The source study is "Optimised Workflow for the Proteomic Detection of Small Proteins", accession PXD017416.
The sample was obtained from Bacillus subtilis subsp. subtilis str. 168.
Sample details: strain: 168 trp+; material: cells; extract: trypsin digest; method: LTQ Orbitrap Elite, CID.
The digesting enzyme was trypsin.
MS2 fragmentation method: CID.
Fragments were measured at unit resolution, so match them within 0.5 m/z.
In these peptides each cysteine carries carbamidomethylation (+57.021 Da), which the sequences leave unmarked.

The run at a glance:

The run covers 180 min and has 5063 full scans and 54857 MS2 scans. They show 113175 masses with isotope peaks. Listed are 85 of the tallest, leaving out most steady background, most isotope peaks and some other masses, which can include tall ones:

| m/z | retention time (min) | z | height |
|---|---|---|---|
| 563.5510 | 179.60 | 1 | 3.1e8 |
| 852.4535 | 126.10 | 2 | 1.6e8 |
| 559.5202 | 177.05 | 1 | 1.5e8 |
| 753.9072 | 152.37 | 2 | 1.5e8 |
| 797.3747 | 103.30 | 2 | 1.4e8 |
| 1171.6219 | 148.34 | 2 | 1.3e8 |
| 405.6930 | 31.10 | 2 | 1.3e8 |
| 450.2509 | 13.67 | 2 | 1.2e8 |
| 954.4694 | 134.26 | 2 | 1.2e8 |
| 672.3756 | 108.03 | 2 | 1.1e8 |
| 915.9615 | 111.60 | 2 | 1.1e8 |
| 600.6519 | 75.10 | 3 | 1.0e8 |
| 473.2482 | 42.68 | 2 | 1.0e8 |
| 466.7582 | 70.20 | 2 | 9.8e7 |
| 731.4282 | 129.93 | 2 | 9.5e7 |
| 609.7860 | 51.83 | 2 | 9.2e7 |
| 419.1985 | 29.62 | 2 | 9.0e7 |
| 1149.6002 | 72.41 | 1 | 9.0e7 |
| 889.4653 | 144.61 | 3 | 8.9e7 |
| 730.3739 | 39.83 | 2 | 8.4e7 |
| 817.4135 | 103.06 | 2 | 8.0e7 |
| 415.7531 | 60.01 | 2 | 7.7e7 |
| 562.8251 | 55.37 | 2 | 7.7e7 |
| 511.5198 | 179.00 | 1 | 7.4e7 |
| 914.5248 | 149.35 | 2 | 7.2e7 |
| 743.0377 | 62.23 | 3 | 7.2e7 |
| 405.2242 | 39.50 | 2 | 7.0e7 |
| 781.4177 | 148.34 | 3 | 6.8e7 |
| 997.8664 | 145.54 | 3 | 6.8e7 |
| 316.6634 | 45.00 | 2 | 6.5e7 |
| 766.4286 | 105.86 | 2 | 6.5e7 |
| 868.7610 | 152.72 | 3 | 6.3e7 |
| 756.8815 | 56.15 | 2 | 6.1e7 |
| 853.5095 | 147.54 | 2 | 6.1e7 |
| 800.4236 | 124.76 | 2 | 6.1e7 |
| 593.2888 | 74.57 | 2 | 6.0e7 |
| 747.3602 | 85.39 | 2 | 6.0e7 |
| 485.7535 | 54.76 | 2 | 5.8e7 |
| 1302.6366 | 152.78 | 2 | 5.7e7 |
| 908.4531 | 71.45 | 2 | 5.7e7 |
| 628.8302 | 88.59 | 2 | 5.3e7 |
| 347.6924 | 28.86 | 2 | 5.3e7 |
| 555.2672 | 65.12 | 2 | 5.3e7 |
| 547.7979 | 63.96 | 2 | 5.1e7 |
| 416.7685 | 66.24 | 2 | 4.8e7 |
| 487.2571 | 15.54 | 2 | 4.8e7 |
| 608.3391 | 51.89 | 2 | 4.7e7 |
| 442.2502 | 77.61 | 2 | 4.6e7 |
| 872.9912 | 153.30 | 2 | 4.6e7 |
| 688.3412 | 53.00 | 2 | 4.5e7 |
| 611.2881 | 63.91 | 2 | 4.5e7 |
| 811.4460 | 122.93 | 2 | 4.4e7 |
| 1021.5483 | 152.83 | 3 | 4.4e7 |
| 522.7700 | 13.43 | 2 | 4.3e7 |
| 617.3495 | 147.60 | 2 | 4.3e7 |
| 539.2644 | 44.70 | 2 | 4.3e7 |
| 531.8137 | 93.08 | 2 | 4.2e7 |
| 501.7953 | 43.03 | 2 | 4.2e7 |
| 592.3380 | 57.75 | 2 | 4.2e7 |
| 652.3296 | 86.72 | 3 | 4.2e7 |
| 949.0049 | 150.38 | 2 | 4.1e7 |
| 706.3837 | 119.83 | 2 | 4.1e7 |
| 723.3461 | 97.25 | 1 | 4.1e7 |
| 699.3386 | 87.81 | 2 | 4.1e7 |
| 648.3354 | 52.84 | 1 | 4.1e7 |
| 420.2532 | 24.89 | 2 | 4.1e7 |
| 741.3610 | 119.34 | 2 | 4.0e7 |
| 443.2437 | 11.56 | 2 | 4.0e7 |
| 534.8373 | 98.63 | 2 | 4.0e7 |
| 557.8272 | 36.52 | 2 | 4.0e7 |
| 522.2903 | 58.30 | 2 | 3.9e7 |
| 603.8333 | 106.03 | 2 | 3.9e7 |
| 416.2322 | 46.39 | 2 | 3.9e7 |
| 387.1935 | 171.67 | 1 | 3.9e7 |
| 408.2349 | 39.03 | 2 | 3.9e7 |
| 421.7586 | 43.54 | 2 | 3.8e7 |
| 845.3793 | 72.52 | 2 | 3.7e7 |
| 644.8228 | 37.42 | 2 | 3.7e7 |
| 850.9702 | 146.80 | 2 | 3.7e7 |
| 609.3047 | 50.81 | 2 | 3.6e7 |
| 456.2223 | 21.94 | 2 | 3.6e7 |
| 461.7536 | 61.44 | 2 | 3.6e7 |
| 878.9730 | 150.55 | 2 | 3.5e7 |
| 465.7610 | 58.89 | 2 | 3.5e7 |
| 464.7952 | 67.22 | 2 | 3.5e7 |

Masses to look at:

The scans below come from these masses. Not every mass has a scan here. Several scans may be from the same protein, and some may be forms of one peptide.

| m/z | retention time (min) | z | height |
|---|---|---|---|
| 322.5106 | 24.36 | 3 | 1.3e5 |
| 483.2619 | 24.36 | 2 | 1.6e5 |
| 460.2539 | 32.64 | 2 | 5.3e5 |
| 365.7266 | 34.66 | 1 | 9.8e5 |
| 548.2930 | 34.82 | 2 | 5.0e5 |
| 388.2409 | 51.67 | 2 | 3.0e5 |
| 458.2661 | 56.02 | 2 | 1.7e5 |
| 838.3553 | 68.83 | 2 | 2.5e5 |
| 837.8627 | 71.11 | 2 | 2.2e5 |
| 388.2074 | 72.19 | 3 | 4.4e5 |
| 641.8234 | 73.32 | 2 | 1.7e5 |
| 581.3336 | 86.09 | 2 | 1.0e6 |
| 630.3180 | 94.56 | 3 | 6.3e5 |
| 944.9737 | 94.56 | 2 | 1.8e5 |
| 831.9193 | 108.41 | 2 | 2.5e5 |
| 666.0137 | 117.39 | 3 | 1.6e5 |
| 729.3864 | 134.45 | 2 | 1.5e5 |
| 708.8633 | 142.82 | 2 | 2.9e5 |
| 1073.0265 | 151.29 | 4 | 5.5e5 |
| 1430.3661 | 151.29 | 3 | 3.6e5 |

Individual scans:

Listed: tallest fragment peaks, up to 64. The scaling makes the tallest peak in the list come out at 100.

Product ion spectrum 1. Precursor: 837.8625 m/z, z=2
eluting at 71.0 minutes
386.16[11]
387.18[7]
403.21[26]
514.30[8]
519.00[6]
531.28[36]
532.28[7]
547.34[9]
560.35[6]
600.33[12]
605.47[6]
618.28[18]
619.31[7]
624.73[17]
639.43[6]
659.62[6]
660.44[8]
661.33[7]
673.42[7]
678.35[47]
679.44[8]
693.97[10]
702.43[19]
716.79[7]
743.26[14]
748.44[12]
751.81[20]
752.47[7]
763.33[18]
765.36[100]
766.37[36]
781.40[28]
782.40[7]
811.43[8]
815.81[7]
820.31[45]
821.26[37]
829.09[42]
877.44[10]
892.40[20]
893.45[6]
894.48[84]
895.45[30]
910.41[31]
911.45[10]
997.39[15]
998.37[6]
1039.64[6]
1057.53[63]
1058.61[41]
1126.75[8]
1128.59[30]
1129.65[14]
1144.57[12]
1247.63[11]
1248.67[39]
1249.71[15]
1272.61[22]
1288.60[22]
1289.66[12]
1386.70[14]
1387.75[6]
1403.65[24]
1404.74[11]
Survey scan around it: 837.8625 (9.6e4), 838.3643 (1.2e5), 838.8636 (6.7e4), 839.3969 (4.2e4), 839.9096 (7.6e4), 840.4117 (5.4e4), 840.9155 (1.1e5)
What it could be: {"TAVDCAYESFQNGGR": 0.99}
Source protein: N-acetylmuramic acid 6-phosphate etherase (murQ, Q45582)
Peak annotations:
386.16 y4-17
403.21 y4
514.30 y5-17
531.28 y5
532.28 y5 isotope
547.34 b5
600.33 b6-18
618.28 b6
619.31 b6 isotope
660.44 y6-18
678.35 y6
679.44 y6 isotope
702.43 y12(2+)
748.44 y7-17
751.81 y13(2+)
763.33 b7-18
765.36 y7
766.37 y7 isotope
781.40 b7
782.40 b7 isotope
829.09 prec-18(2+)
877.44 y8-17
892.40 b8-18
893.45 b8-18 isotope
894.48 y8
895.45 y8 isotope
910.41 b8
911.45 b8 isotope
997.39 b9
998.37 b9 isotope
1039.64 y9-18
1057.53 y9
1058.61 y9 isotope
1128.59 y10
1129.65 y10 isotope
1144.57 b10
1272.61 b11
1288.60 y11
1289.66 y11 isotope
1386.70 b12
1387.75 b12 isotope
1403.65 y12
1404.74 y12 isotope

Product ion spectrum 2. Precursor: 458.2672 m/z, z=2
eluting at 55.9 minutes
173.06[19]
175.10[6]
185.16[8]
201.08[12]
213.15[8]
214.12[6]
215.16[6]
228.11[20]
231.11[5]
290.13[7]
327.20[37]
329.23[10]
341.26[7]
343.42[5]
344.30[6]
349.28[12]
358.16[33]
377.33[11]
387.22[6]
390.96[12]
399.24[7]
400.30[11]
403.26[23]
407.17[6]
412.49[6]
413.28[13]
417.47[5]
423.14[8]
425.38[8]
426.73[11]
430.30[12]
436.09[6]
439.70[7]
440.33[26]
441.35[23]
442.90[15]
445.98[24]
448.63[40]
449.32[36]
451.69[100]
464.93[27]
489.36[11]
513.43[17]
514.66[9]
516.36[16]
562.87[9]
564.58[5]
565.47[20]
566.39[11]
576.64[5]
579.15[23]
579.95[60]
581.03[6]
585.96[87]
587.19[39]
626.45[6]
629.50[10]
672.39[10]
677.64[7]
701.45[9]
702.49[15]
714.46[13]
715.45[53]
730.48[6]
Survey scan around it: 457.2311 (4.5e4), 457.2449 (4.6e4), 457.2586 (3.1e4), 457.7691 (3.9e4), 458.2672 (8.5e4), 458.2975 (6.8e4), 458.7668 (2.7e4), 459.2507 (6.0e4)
What it could be: {"SIQAIIDR": 0.99}
Source protein: Plipastatin synthase subunit E (ppsE, O31827)
Peak annotations:
173.06 a2
175.10 y1
201.08 b2
290.13 y2
329.23 b3
358.16 y6(2+)
400.30 b4
403.26 y3
449.32 prec-18(2+)
513.43 b5
516.36 y4
626.45 b6
715.45 y6

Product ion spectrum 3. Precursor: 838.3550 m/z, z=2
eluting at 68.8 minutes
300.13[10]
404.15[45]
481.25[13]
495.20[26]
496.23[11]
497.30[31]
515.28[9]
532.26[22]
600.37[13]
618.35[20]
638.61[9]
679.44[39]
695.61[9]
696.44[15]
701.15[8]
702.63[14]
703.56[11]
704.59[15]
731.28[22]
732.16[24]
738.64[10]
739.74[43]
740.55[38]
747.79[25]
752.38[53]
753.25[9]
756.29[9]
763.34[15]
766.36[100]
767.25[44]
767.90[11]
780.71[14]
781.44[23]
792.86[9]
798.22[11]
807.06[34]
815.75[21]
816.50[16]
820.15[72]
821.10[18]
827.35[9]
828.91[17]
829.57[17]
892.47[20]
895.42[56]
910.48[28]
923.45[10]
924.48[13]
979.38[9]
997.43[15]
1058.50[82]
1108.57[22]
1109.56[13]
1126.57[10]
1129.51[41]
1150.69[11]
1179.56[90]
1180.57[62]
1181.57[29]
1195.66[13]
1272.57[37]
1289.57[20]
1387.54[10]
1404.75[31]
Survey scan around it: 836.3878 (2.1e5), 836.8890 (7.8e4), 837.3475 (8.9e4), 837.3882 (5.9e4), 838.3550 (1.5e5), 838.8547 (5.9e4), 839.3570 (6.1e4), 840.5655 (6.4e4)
Against scan 1, this peptide measures about 0.99 Da heavier. The peaks in common include that scan's b6, b7, b8, b9 and b11.
What it could be: {"TAVDCAYESFQN[Deamidated]GGR": 0.95}
Source protein: N-acetylmuramic acid 6-phosphate etherase (murQ, Q45582)
Peak annotations:
404.15 y4
515.28 y5-17
532.26 y5
600.37 b6-18
618.35 b6
679.44 y6
752.38 y13(2+)
763.34 b7-18
766.36 y7
767.25 y7 isotope
781.44 b7
829.57 prec-18(2+)
892.47 b8-18
895.42 y8
910.48 b8
979.38 b9-18
997.43 b9
1058.50 y9
1126.57 b10-18
1129.51 y10
1272.57 b11
1289.57 y11
1387.54 b12
1404.75 y12

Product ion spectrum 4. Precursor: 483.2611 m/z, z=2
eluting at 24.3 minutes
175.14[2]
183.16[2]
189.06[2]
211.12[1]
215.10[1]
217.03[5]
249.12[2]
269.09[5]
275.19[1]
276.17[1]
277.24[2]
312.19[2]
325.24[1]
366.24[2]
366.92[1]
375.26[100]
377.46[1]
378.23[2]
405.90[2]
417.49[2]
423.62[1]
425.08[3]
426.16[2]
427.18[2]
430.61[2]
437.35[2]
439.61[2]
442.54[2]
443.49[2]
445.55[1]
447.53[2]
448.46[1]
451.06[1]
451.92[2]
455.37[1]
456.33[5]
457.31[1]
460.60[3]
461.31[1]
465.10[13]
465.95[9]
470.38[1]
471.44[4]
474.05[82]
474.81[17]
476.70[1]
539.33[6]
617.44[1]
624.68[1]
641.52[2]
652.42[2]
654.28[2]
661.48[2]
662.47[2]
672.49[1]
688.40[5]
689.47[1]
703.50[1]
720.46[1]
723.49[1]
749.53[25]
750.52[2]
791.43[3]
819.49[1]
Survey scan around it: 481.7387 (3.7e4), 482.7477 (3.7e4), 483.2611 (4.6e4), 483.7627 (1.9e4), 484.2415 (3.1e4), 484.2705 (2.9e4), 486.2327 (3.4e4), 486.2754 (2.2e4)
What it could be: {"SEPLNLHR": 0.99}
Source protein: N-acetylmuramic acid 6-phosphate etherase (murQ, Q45582)
Peak annotations:
189.06 a2
217.03 b2
312.19 y2
375.26 y6(2+)
425.08 y3
427.18 b4
474.05 prec-18(2+)
539.33 y4
749.53 y6
750.52 y6 isotope
791.43 b7

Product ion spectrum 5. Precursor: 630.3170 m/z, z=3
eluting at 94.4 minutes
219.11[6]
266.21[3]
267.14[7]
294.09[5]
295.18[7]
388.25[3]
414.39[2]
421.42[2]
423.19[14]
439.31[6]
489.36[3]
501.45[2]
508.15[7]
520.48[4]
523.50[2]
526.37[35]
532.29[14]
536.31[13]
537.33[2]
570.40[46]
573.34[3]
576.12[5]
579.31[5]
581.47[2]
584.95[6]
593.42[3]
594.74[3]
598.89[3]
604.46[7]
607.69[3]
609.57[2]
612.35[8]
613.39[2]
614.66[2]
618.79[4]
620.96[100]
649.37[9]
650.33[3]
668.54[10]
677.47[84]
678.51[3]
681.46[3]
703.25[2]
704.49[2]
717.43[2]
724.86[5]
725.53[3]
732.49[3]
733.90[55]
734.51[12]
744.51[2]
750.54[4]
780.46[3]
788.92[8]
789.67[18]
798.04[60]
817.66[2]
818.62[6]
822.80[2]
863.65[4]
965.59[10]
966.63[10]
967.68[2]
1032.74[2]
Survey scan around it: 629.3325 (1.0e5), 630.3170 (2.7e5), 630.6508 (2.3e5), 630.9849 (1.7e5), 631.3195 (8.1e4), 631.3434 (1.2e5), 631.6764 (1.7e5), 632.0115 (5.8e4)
What it could be: {"YMQILTPDFVSAHPNR": 0.99}
Source protein: Formyltetrahydrofolate deformylase (purU, O34990)
Peak annotations:
267.14 a2
295.18 b2
423.19 b3
532.29 y14(3+)
536.31 b4
537.33 b4 isotope
570.40 y10(2+)
620.96 y11(2+)
649.37 b5
650.33 b5 isotope
668.54 y12-18(2+)
677.47 y12(2+)
681.46 y6
733.90 y13(2+)
750.54 b6
780.46 y7
798.04 y14(2+)
863.65 y15(2+)

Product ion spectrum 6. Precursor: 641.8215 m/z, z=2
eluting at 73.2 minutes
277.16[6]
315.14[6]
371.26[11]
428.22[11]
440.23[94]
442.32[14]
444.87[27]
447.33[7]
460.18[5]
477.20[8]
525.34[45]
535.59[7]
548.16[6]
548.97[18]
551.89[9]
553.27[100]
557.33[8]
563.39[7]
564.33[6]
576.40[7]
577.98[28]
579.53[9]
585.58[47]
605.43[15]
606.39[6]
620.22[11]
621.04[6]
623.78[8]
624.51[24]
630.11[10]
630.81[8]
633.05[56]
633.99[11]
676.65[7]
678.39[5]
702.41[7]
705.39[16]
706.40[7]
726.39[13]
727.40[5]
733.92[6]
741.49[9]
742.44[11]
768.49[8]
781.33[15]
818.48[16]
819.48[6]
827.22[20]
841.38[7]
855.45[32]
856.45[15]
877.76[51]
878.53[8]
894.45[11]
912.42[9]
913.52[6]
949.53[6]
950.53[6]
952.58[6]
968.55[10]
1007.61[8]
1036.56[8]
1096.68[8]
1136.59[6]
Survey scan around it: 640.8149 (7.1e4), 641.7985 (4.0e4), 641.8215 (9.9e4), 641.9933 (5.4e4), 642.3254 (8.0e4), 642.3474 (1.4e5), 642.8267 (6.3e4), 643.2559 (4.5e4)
What it could be: {"VSFMLEETQAK": 0.90}
Source protein: Plipastatin synthase subunit E (ppsE, O31827)
Peak annotations:
548.97 y9(2+)
576.40 y5
633.05 prec-18(2+)
705.39 y6
706.40 y6 isotope
818.48 y7
819.48 y7 isotope
949.53 y8
1096.68 y9
1136.59 b10

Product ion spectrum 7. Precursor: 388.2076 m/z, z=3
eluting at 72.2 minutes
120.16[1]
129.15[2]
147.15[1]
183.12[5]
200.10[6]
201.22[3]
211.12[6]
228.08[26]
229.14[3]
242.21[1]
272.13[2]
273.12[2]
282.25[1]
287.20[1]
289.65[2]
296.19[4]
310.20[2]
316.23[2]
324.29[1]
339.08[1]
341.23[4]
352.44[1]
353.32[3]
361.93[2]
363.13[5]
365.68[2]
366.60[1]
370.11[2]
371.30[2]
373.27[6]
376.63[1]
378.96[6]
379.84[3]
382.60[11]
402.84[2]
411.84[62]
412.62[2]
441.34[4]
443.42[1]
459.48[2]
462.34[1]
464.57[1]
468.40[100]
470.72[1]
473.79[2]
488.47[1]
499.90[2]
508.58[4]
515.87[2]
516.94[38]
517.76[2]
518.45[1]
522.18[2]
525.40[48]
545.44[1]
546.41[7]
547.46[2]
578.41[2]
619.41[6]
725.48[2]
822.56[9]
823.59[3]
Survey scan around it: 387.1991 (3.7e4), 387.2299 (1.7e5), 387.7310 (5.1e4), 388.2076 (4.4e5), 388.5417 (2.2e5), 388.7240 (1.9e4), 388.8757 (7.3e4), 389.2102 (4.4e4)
What it could be: {"LNIPFHYMK": 0.99}
Source protein: Formyltetrahydrofolate deformylase (purU, O34990)
Peak annotations:
200.10 a2
228.08 b2
341.23 b3
363.13 y5(2+)
382.60 prec-18(3+)
411.84 y6(2+)
441.34 y3
468.40 y7(2+)
525.40 y8(2+)
822.56 y6
823.59 y6 isotope

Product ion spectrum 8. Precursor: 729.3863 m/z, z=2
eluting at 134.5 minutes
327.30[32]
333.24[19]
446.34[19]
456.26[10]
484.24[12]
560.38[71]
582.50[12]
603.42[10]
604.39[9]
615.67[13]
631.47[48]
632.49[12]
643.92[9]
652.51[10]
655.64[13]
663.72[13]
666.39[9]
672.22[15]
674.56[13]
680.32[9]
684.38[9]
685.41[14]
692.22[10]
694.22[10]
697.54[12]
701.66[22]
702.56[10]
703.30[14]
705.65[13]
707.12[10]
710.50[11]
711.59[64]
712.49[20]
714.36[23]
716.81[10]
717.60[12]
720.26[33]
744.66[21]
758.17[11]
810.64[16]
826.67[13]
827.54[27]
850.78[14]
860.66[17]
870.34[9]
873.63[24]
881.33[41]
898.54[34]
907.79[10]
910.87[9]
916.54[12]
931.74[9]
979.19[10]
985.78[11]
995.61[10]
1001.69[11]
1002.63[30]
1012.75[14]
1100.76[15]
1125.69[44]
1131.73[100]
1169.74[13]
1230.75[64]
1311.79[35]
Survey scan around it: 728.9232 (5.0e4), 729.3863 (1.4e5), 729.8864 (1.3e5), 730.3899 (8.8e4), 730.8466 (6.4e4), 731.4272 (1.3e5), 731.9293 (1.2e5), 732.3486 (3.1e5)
What it could be: {"NLVEEELANIWK": 0.99}
Source protein: Plipastatin synthase subunit E (ppsE, O31827)
Peak annotations:
327.30 b3
333.24 y2
446.34 y3
456.26 b4
560.38 y4
631.47 y5
632.49 y5 isotope
714.36 b6
720.26 prec-18(2+)
744.66 y6
827.54 b7
873.63 y7
898.54 b8
995.61 b9-17
1002.63 y8
1125.69 b10
1131.73 y9
1230.75 y10
1311.79 b11

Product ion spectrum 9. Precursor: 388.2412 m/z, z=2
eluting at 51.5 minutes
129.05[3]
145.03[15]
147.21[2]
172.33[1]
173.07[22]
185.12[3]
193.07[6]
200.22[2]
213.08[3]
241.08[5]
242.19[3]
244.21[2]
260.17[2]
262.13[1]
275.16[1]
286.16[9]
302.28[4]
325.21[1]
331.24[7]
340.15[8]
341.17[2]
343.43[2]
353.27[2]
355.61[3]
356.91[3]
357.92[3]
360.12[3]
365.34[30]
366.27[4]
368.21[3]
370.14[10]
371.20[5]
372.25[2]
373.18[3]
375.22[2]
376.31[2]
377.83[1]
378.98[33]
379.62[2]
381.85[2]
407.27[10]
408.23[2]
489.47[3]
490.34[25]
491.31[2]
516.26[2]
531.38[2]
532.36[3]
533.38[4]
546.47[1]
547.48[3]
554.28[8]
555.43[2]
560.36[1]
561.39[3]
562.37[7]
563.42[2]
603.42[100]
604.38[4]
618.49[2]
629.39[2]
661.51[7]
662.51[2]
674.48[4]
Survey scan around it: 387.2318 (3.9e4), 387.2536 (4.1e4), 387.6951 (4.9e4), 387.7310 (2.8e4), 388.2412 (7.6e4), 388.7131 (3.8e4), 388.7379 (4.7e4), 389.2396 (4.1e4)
What it could be: {"TAIVMLK": 0.95}
Source protein: N-acetylmuramic acid 6-phosphate etherase (murQ, Q45582)
Peak annotations:
145.03 a2
147.21 y1
173.07 b2
260.17 y2
286.16 b3
378.98 prec-18(2+)
490.34 y4
491.31 y4 isotope
603.42 y5
604.38 y5 isotope
674.48 y6

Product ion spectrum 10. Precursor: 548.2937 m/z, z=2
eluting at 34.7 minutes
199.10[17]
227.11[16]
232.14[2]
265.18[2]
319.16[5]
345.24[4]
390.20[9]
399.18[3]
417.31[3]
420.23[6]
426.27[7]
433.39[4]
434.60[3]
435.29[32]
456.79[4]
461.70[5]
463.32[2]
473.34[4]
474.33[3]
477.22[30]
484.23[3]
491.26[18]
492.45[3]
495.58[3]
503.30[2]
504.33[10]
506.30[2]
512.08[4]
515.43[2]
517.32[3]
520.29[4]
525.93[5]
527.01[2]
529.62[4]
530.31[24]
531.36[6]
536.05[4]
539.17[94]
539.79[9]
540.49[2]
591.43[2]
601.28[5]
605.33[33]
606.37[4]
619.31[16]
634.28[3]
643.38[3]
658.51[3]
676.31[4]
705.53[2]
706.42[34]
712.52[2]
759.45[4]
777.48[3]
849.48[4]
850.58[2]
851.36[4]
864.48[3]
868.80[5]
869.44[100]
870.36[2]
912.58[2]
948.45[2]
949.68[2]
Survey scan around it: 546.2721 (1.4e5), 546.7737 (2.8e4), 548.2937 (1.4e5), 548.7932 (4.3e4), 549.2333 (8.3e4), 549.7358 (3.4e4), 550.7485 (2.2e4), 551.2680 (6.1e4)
What it could be: {"LIYTGAGTSGR": 0.99}
Source protein: N-acetylmuramic acid 6-phosphate etherase (murQ, Q45582)
Peak annotations:
199.10 a2
227.11 b2
232.14 y2
319.16 y3
390.20 b3
420.23 y4
435.29 y9(2+)
463.32 a4
473.34 b4-18
477.22 y5
491.26 b4
492.45 b4 isotope
520.29 a5
530.31 b5-18
531.36 b5-18 isotope
539.17 prec-18(2+)
601.28 b6-18
605.33 y7
606.37 y7 isotope
619.31 b6
676.31 b7
706.42 y8
759.45 b8-18
777.48 b8
851.36 y9-18
864.48 b9
869.44 y9
870.36 y9 isotope

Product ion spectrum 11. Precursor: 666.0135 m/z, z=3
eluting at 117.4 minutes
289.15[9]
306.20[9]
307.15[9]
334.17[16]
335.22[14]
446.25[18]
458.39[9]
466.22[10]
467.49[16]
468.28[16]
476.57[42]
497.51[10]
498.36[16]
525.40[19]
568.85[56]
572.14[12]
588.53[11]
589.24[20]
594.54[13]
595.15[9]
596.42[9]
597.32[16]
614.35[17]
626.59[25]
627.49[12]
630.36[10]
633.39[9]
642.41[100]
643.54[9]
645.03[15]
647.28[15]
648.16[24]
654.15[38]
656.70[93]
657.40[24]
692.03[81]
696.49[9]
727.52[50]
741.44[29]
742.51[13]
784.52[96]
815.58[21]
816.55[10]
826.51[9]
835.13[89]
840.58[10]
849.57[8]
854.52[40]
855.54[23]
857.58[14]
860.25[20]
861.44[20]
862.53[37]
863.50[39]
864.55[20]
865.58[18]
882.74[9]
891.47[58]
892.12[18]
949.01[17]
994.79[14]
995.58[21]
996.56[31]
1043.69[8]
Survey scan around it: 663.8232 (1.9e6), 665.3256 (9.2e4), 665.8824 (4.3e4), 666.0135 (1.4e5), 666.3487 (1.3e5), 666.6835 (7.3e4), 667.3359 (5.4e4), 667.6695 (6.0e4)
What it could be: {"VDLTNAVFSPHPFLPGER": 0.99}
Source protein: Plipastatin synthase subunit E (ppsE, O31827)
Peak annotations:
458.39 y4
525.40 y9(2+) or b5-18
568.85 y10(2+)
597.32 b6-17
614.35 b6
642.41 y11(2+)
692.03 y12(2+)
727.52 y13(2+)
784.52 y14(2+)
815.58 y7
816.55 y7 isotope
835.13 y15(2+)
860.25 b8
891.47 y16(2+)
949.01 y17(2+)

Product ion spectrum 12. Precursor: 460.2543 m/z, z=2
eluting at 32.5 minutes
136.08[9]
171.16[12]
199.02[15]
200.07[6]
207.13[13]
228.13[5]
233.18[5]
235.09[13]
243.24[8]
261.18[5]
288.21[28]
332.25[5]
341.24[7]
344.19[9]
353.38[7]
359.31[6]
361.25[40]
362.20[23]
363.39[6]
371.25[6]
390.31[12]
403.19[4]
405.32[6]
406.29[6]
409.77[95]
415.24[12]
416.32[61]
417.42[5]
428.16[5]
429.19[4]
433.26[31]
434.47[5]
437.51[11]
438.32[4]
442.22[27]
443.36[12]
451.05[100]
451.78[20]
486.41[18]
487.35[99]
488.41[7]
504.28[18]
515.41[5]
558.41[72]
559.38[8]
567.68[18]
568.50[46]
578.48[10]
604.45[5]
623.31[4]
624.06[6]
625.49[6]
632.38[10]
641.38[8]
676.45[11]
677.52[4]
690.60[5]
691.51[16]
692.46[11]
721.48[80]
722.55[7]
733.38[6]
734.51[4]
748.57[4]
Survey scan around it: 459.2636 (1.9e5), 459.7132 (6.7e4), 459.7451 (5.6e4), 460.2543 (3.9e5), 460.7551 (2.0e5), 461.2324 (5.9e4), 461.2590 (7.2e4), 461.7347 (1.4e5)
What it could be: {"TPYAAGALR": 0.99}
Source protein: N-acetylmuramic acid 6-phosphate etherase (murQ, Q45582)
Peak annotations:
136.08 immonium Y
171.16 a2
199.02 b2
288.21 y2
341.24 y3-18
344.19 b3-18
359.31 y3
361.25 y7(2+)
362.20 b3
363.39 b3 isotope
409.77 y8(2+)
415.24 b4-18
416.32 y4
417.42 y4 isotope
433.26 b4
451.05 prec-18(2+)
487.35 y5
488.41 y5 isotope
504.28 b5
558.41 y6
559.38 y6 isotope
632.38 b7
721.48 y7
722.55 y7 isotope

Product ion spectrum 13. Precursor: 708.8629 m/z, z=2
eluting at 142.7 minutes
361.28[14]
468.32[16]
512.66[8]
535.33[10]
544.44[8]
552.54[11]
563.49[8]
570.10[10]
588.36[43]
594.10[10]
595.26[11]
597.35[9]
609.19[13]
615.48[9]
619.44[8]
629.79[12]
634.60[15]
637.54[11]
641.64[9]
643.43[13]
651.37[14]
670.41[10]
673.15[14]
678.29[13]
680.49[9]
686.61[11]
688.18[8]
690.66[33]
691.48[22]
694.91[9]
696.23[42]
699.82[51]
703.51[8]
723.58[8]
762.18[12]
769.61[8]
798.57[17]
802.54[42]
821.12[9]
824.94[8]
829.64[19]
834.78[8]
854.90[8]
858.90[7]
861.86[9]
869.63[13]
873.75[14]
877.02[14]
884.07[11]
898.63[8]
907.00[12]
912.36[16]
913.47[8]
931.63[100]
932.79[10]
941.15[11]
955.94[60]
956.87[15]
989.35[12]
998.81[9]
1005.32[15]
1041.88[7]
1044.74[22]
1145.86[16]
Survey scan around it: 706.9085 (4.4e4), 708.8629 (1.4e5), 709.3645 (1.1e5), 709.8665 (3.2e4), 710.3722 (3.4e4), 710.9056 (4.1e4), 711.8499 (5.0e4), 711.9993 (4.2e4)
What it could be: not identified

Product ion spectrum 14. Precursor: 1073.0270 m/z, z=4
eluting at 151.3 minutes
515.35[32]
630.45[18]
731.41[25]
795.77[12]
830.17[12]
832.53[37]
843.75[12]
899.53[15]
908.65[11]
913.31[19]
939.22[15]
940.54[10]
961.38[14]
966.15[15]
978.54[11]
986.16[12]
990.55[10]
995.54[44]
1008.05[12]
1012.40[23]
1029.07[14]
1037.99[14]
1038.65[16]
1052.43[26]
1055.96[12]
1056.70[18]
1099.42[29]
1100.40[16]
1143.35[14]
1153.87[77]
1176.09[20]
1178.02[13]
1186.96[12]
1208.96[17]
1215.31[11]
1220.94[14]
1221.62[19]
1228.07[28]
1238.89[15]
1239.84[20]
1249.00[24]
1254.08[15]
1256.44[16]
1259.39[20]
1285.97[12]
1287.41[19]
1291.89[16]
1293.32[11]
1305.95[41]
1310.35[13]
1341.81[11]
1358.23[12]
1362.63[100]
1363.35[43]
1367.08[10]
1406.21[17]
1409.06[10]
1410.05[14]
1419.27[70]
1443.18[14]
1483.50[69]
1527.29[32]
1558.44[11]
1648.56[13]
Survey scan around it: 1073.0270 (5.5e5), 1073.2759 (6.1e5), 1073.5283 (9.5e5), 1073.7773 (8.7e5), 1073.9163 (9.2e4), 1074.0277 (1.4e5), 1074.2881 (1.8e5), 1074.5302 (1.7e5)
What it could be: {"LLVSCPDQPGIVSAVSAFLFEHGANIIESNQYTTDPEGGR": 0.90}
Source protein: Formyltetrahydrofolate deformylase (purU, O34990)
Peak annotations:
515.35 y5
630.45 y6
731.41 y7
832.53 y8
978.54 y9-17
995.54 y9
1239.84 b24-18(2+) or y35(3+)
1249.00 b24(2+)
1293.32 y36(3+)
1305.95 b25(2+)
1362.63 b26(2+)
1410.05 b27-18(2+)
1483.50 b28(2+)

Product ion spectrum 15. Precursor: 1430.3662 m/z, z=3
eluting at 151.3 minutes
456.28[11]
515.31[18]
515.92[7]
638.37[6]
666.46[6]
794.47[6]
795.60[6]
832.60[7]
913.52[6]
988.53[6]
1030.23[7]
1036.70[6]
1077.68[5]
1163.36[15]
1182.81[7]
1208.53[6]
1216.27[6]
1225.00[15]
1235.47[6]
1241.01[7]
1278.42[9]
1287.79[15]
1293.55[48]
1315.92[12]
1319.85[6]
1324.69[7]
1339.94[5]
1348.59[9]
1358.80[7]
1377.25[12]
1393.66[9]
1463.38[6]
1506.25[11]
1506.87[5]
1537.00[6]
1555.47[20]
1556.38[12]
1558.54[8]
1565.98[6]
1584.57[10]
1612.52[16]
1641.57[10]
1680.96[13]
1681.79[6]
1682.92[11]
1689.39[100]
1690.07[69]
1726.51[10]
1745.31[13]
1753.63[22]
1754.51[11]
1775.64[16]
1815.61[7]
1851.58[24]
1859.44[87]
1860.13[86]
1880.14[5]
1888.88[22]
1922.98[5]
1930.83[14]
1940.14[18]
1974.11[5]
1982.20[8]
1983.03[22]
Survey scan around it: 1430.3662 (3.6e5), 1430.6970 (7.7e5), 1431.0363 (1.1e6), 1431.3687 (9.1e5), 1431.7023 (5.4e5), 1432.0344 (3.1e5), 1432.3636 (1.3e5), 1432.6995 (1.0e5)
What it could be: {"LLVSCPDQPGIVSAVSAFLFEHGANIIESNQYTTDPEGGR": 0.60}
Source protein: Formyltetrahydrofolate deformylase (purU, O34990), if the peptide is right
Peak annotations:
515.31 y5
832.60 y8
913.52 b8
1030.23 y19(2+)
1225.00 y22(2+)
1348.59 b13-18
1377.25 y25(2+)
1537.00 b15
1555.47 y29(2+)
1982.20 y37(2+)

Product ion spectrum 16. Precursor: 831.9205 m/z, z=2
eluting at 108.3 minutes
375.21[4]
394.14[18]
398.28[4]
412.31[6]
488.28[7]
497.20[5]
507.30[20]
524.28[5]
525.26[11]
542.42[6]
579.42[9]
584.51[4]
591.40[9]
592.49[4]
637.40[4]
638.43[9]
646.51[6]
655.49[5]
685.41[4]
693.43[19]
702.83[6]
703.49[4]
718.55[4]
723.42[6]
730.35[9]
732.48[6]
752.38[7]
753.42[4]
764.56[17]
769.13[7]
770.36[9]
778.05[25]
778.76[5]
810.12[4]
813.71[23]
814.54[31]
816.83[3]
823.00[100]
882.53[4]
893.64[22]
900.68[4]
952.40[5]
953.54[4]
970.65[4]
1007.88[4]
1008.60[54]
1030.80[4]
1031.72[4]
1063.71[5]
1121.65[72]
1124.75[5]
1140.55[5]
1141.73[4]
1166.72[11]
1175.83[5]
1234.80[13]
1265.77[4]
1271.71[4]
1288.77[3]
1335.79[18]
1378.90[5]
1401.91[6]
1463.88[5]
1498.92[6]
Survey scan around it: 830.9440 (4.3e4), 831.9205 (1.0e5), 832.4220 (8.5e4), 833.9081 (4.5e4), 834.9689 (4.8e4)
What it could be: {"QAQTLLDEANGFIDK": 0.99}
Source protein: N-acetylmuramic acid 6-phosphate etherase (murQ, Q45582)
Peak annotations:
375.21 y3
412.31 b4-17
525.26 b5-17
542.42 b5
579.42 y5
637.40 b6-18
638.43 b6-17
655.49 b6
693.43 y6
732.48 y13(2+)
764.56 y7
823.00 prec-18(2+)
882.53 b8-17
893.64 y8
970.65 b9
1008.60 y9
1121.65 y10
1124.75 b11-17
1234.80 y11
1271.71 b12-17
1288.77 b12
1335.79 y12
1401.91 b13
1463.88 y13
1498.92 b14-18

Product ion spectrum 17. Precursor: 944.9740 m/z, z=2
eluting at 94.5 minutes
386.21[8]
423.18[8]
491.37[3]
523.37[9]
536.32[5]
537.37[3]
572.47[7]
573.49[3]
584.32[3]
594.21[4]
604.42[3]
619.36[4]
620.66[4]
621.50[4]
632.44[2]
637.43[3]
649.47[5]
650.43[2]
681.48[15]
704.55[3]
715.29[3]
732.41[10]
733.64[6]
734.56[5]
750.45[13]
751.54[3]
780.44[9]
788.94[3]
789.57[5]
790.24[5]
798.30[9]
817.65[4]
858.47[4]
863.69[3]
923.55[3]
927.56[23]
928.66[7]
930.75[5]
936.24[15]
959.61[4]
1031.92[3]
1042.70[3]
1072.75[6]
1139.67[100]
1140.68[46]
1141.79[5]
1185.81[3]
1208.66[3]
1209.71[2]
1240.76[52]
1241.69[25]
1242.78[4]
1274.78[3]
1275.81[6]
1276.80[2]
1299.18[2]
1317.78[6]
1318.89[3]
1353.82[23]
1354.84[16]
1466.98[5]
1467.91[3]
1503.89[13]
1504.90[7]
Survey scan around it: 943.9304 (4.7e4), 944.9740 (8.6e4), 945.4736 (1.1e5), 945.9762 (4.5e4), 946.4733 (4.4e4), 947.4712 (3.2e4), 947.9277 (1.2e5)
The same neutral mass as scan 5, at another charge and at about the same time. Recurring here: scan 5's b3, b4, b5, b6, y6, y7, y14(2+) and y15(2+).
What it could be: {"YMQILTPDFVSAHPNR": 0.99}
Source protein: Formyltetrahydrofolate deformylase (purU, O34990)
Peak annotations:
386.21 y3
423.18 b3
523.37 y4
536.32 b4
632.44 b5-17
649.47 b5
650.43 b5 isotope
681.48 y6
732.41 b6-18
750.45 b6
751.54 b6 isotope
780.44 y7
798.30 y14(2+)
863.69 y15(2+)
927.56 y8
928.66 y8 isotope
936.24 prec-18(2+)
1042.70 y9
1139.67 y10
1140.68 y10 isotope
1208.66 b10
1209.71 b10 isotope
1240.76 y11
1241.69 y11 isotope
1353.82 y12
1354.84 y12 isotope
1466.98 y13
1467.91 y13 isotope
1503.89 b13
1504.90 b13 isotope

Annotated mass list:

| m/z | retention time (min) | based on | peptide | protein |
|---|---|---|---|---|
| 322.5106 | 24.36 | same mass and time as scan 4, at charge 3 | SEPLNLHR | murQ |
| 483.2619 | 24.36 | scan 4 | SEPLNLHR | murQ |
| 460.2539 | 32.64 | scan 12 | TPYAAGALR | murQ |
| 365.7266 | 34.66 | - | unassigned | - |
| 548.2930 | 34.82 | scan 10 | LIYTGAGTSGR | murQ |
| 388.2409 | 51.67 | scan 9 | TAIVMLK | murQ |
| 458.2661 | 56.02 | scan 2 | SIQAIIDR | ppsE |
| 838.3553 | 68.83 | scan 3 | TAVDCAYESFQN[Deamidated]GGR | murQ |
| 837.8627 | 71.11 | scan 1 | TAVDCAYESFQNGGR | murQ |
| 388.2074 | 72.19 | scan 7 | LNIPFHYMK | purU |
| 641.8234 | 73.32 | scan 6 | VSFMLEETQAK | ppsE |
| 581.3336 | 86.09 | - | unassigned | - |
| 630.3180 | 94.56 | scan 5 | YMQILTPDFVSAHPNR | purU |
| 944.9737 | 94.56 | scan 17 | YMQILTPDFVSAHPNR | purU |
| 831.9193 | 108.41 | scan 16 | QAQTLLDEANGFIDK | murQ |
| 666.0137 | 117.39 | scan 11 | VDLTNAVFSPHPFLPGER | ppsE |
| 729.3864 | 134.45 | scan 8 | NLVEEELANIWK | ppsE |
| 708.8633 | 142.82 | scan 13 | unassigned | - |
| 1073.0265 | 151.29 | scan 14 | LLVSCPDQPGIVSAVSAFLFEHGANIIESNQYTTDPEGGR | purU |
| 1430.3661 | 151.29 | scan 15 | LLVSCPDQPGIVSAVSAFLFEHGANIIESNQYTTDPEGGR (uncertain) | purU, if the peptide is right |

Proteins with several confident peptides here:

- Scans 1, 3, 4, 9, 10, 12 and 16: 6 peptides of N-acetylmuramic acid 6-phosphate etherase (murQ, Q45582). These scans cover residues 2-9, 54-79, 148-156, 270-276 and 283-297 of its 304 residues.
- Scans 2, 6, 8 and 11: 4 peptides of Plipastatin synthase subunit E (ppsE, O31827). These scans cover residues 60-67, 565-575, 828-845 and 978-989 of its 1279 residues.
- Scans 5, 7, 14 and 17: 3 peptides of Formyltetrahydrofolate deformylase (purU, O34990). These scans cover residues 22-61, 150-158 and 188-203 of its 300 residues. Scan 15 may belong here too.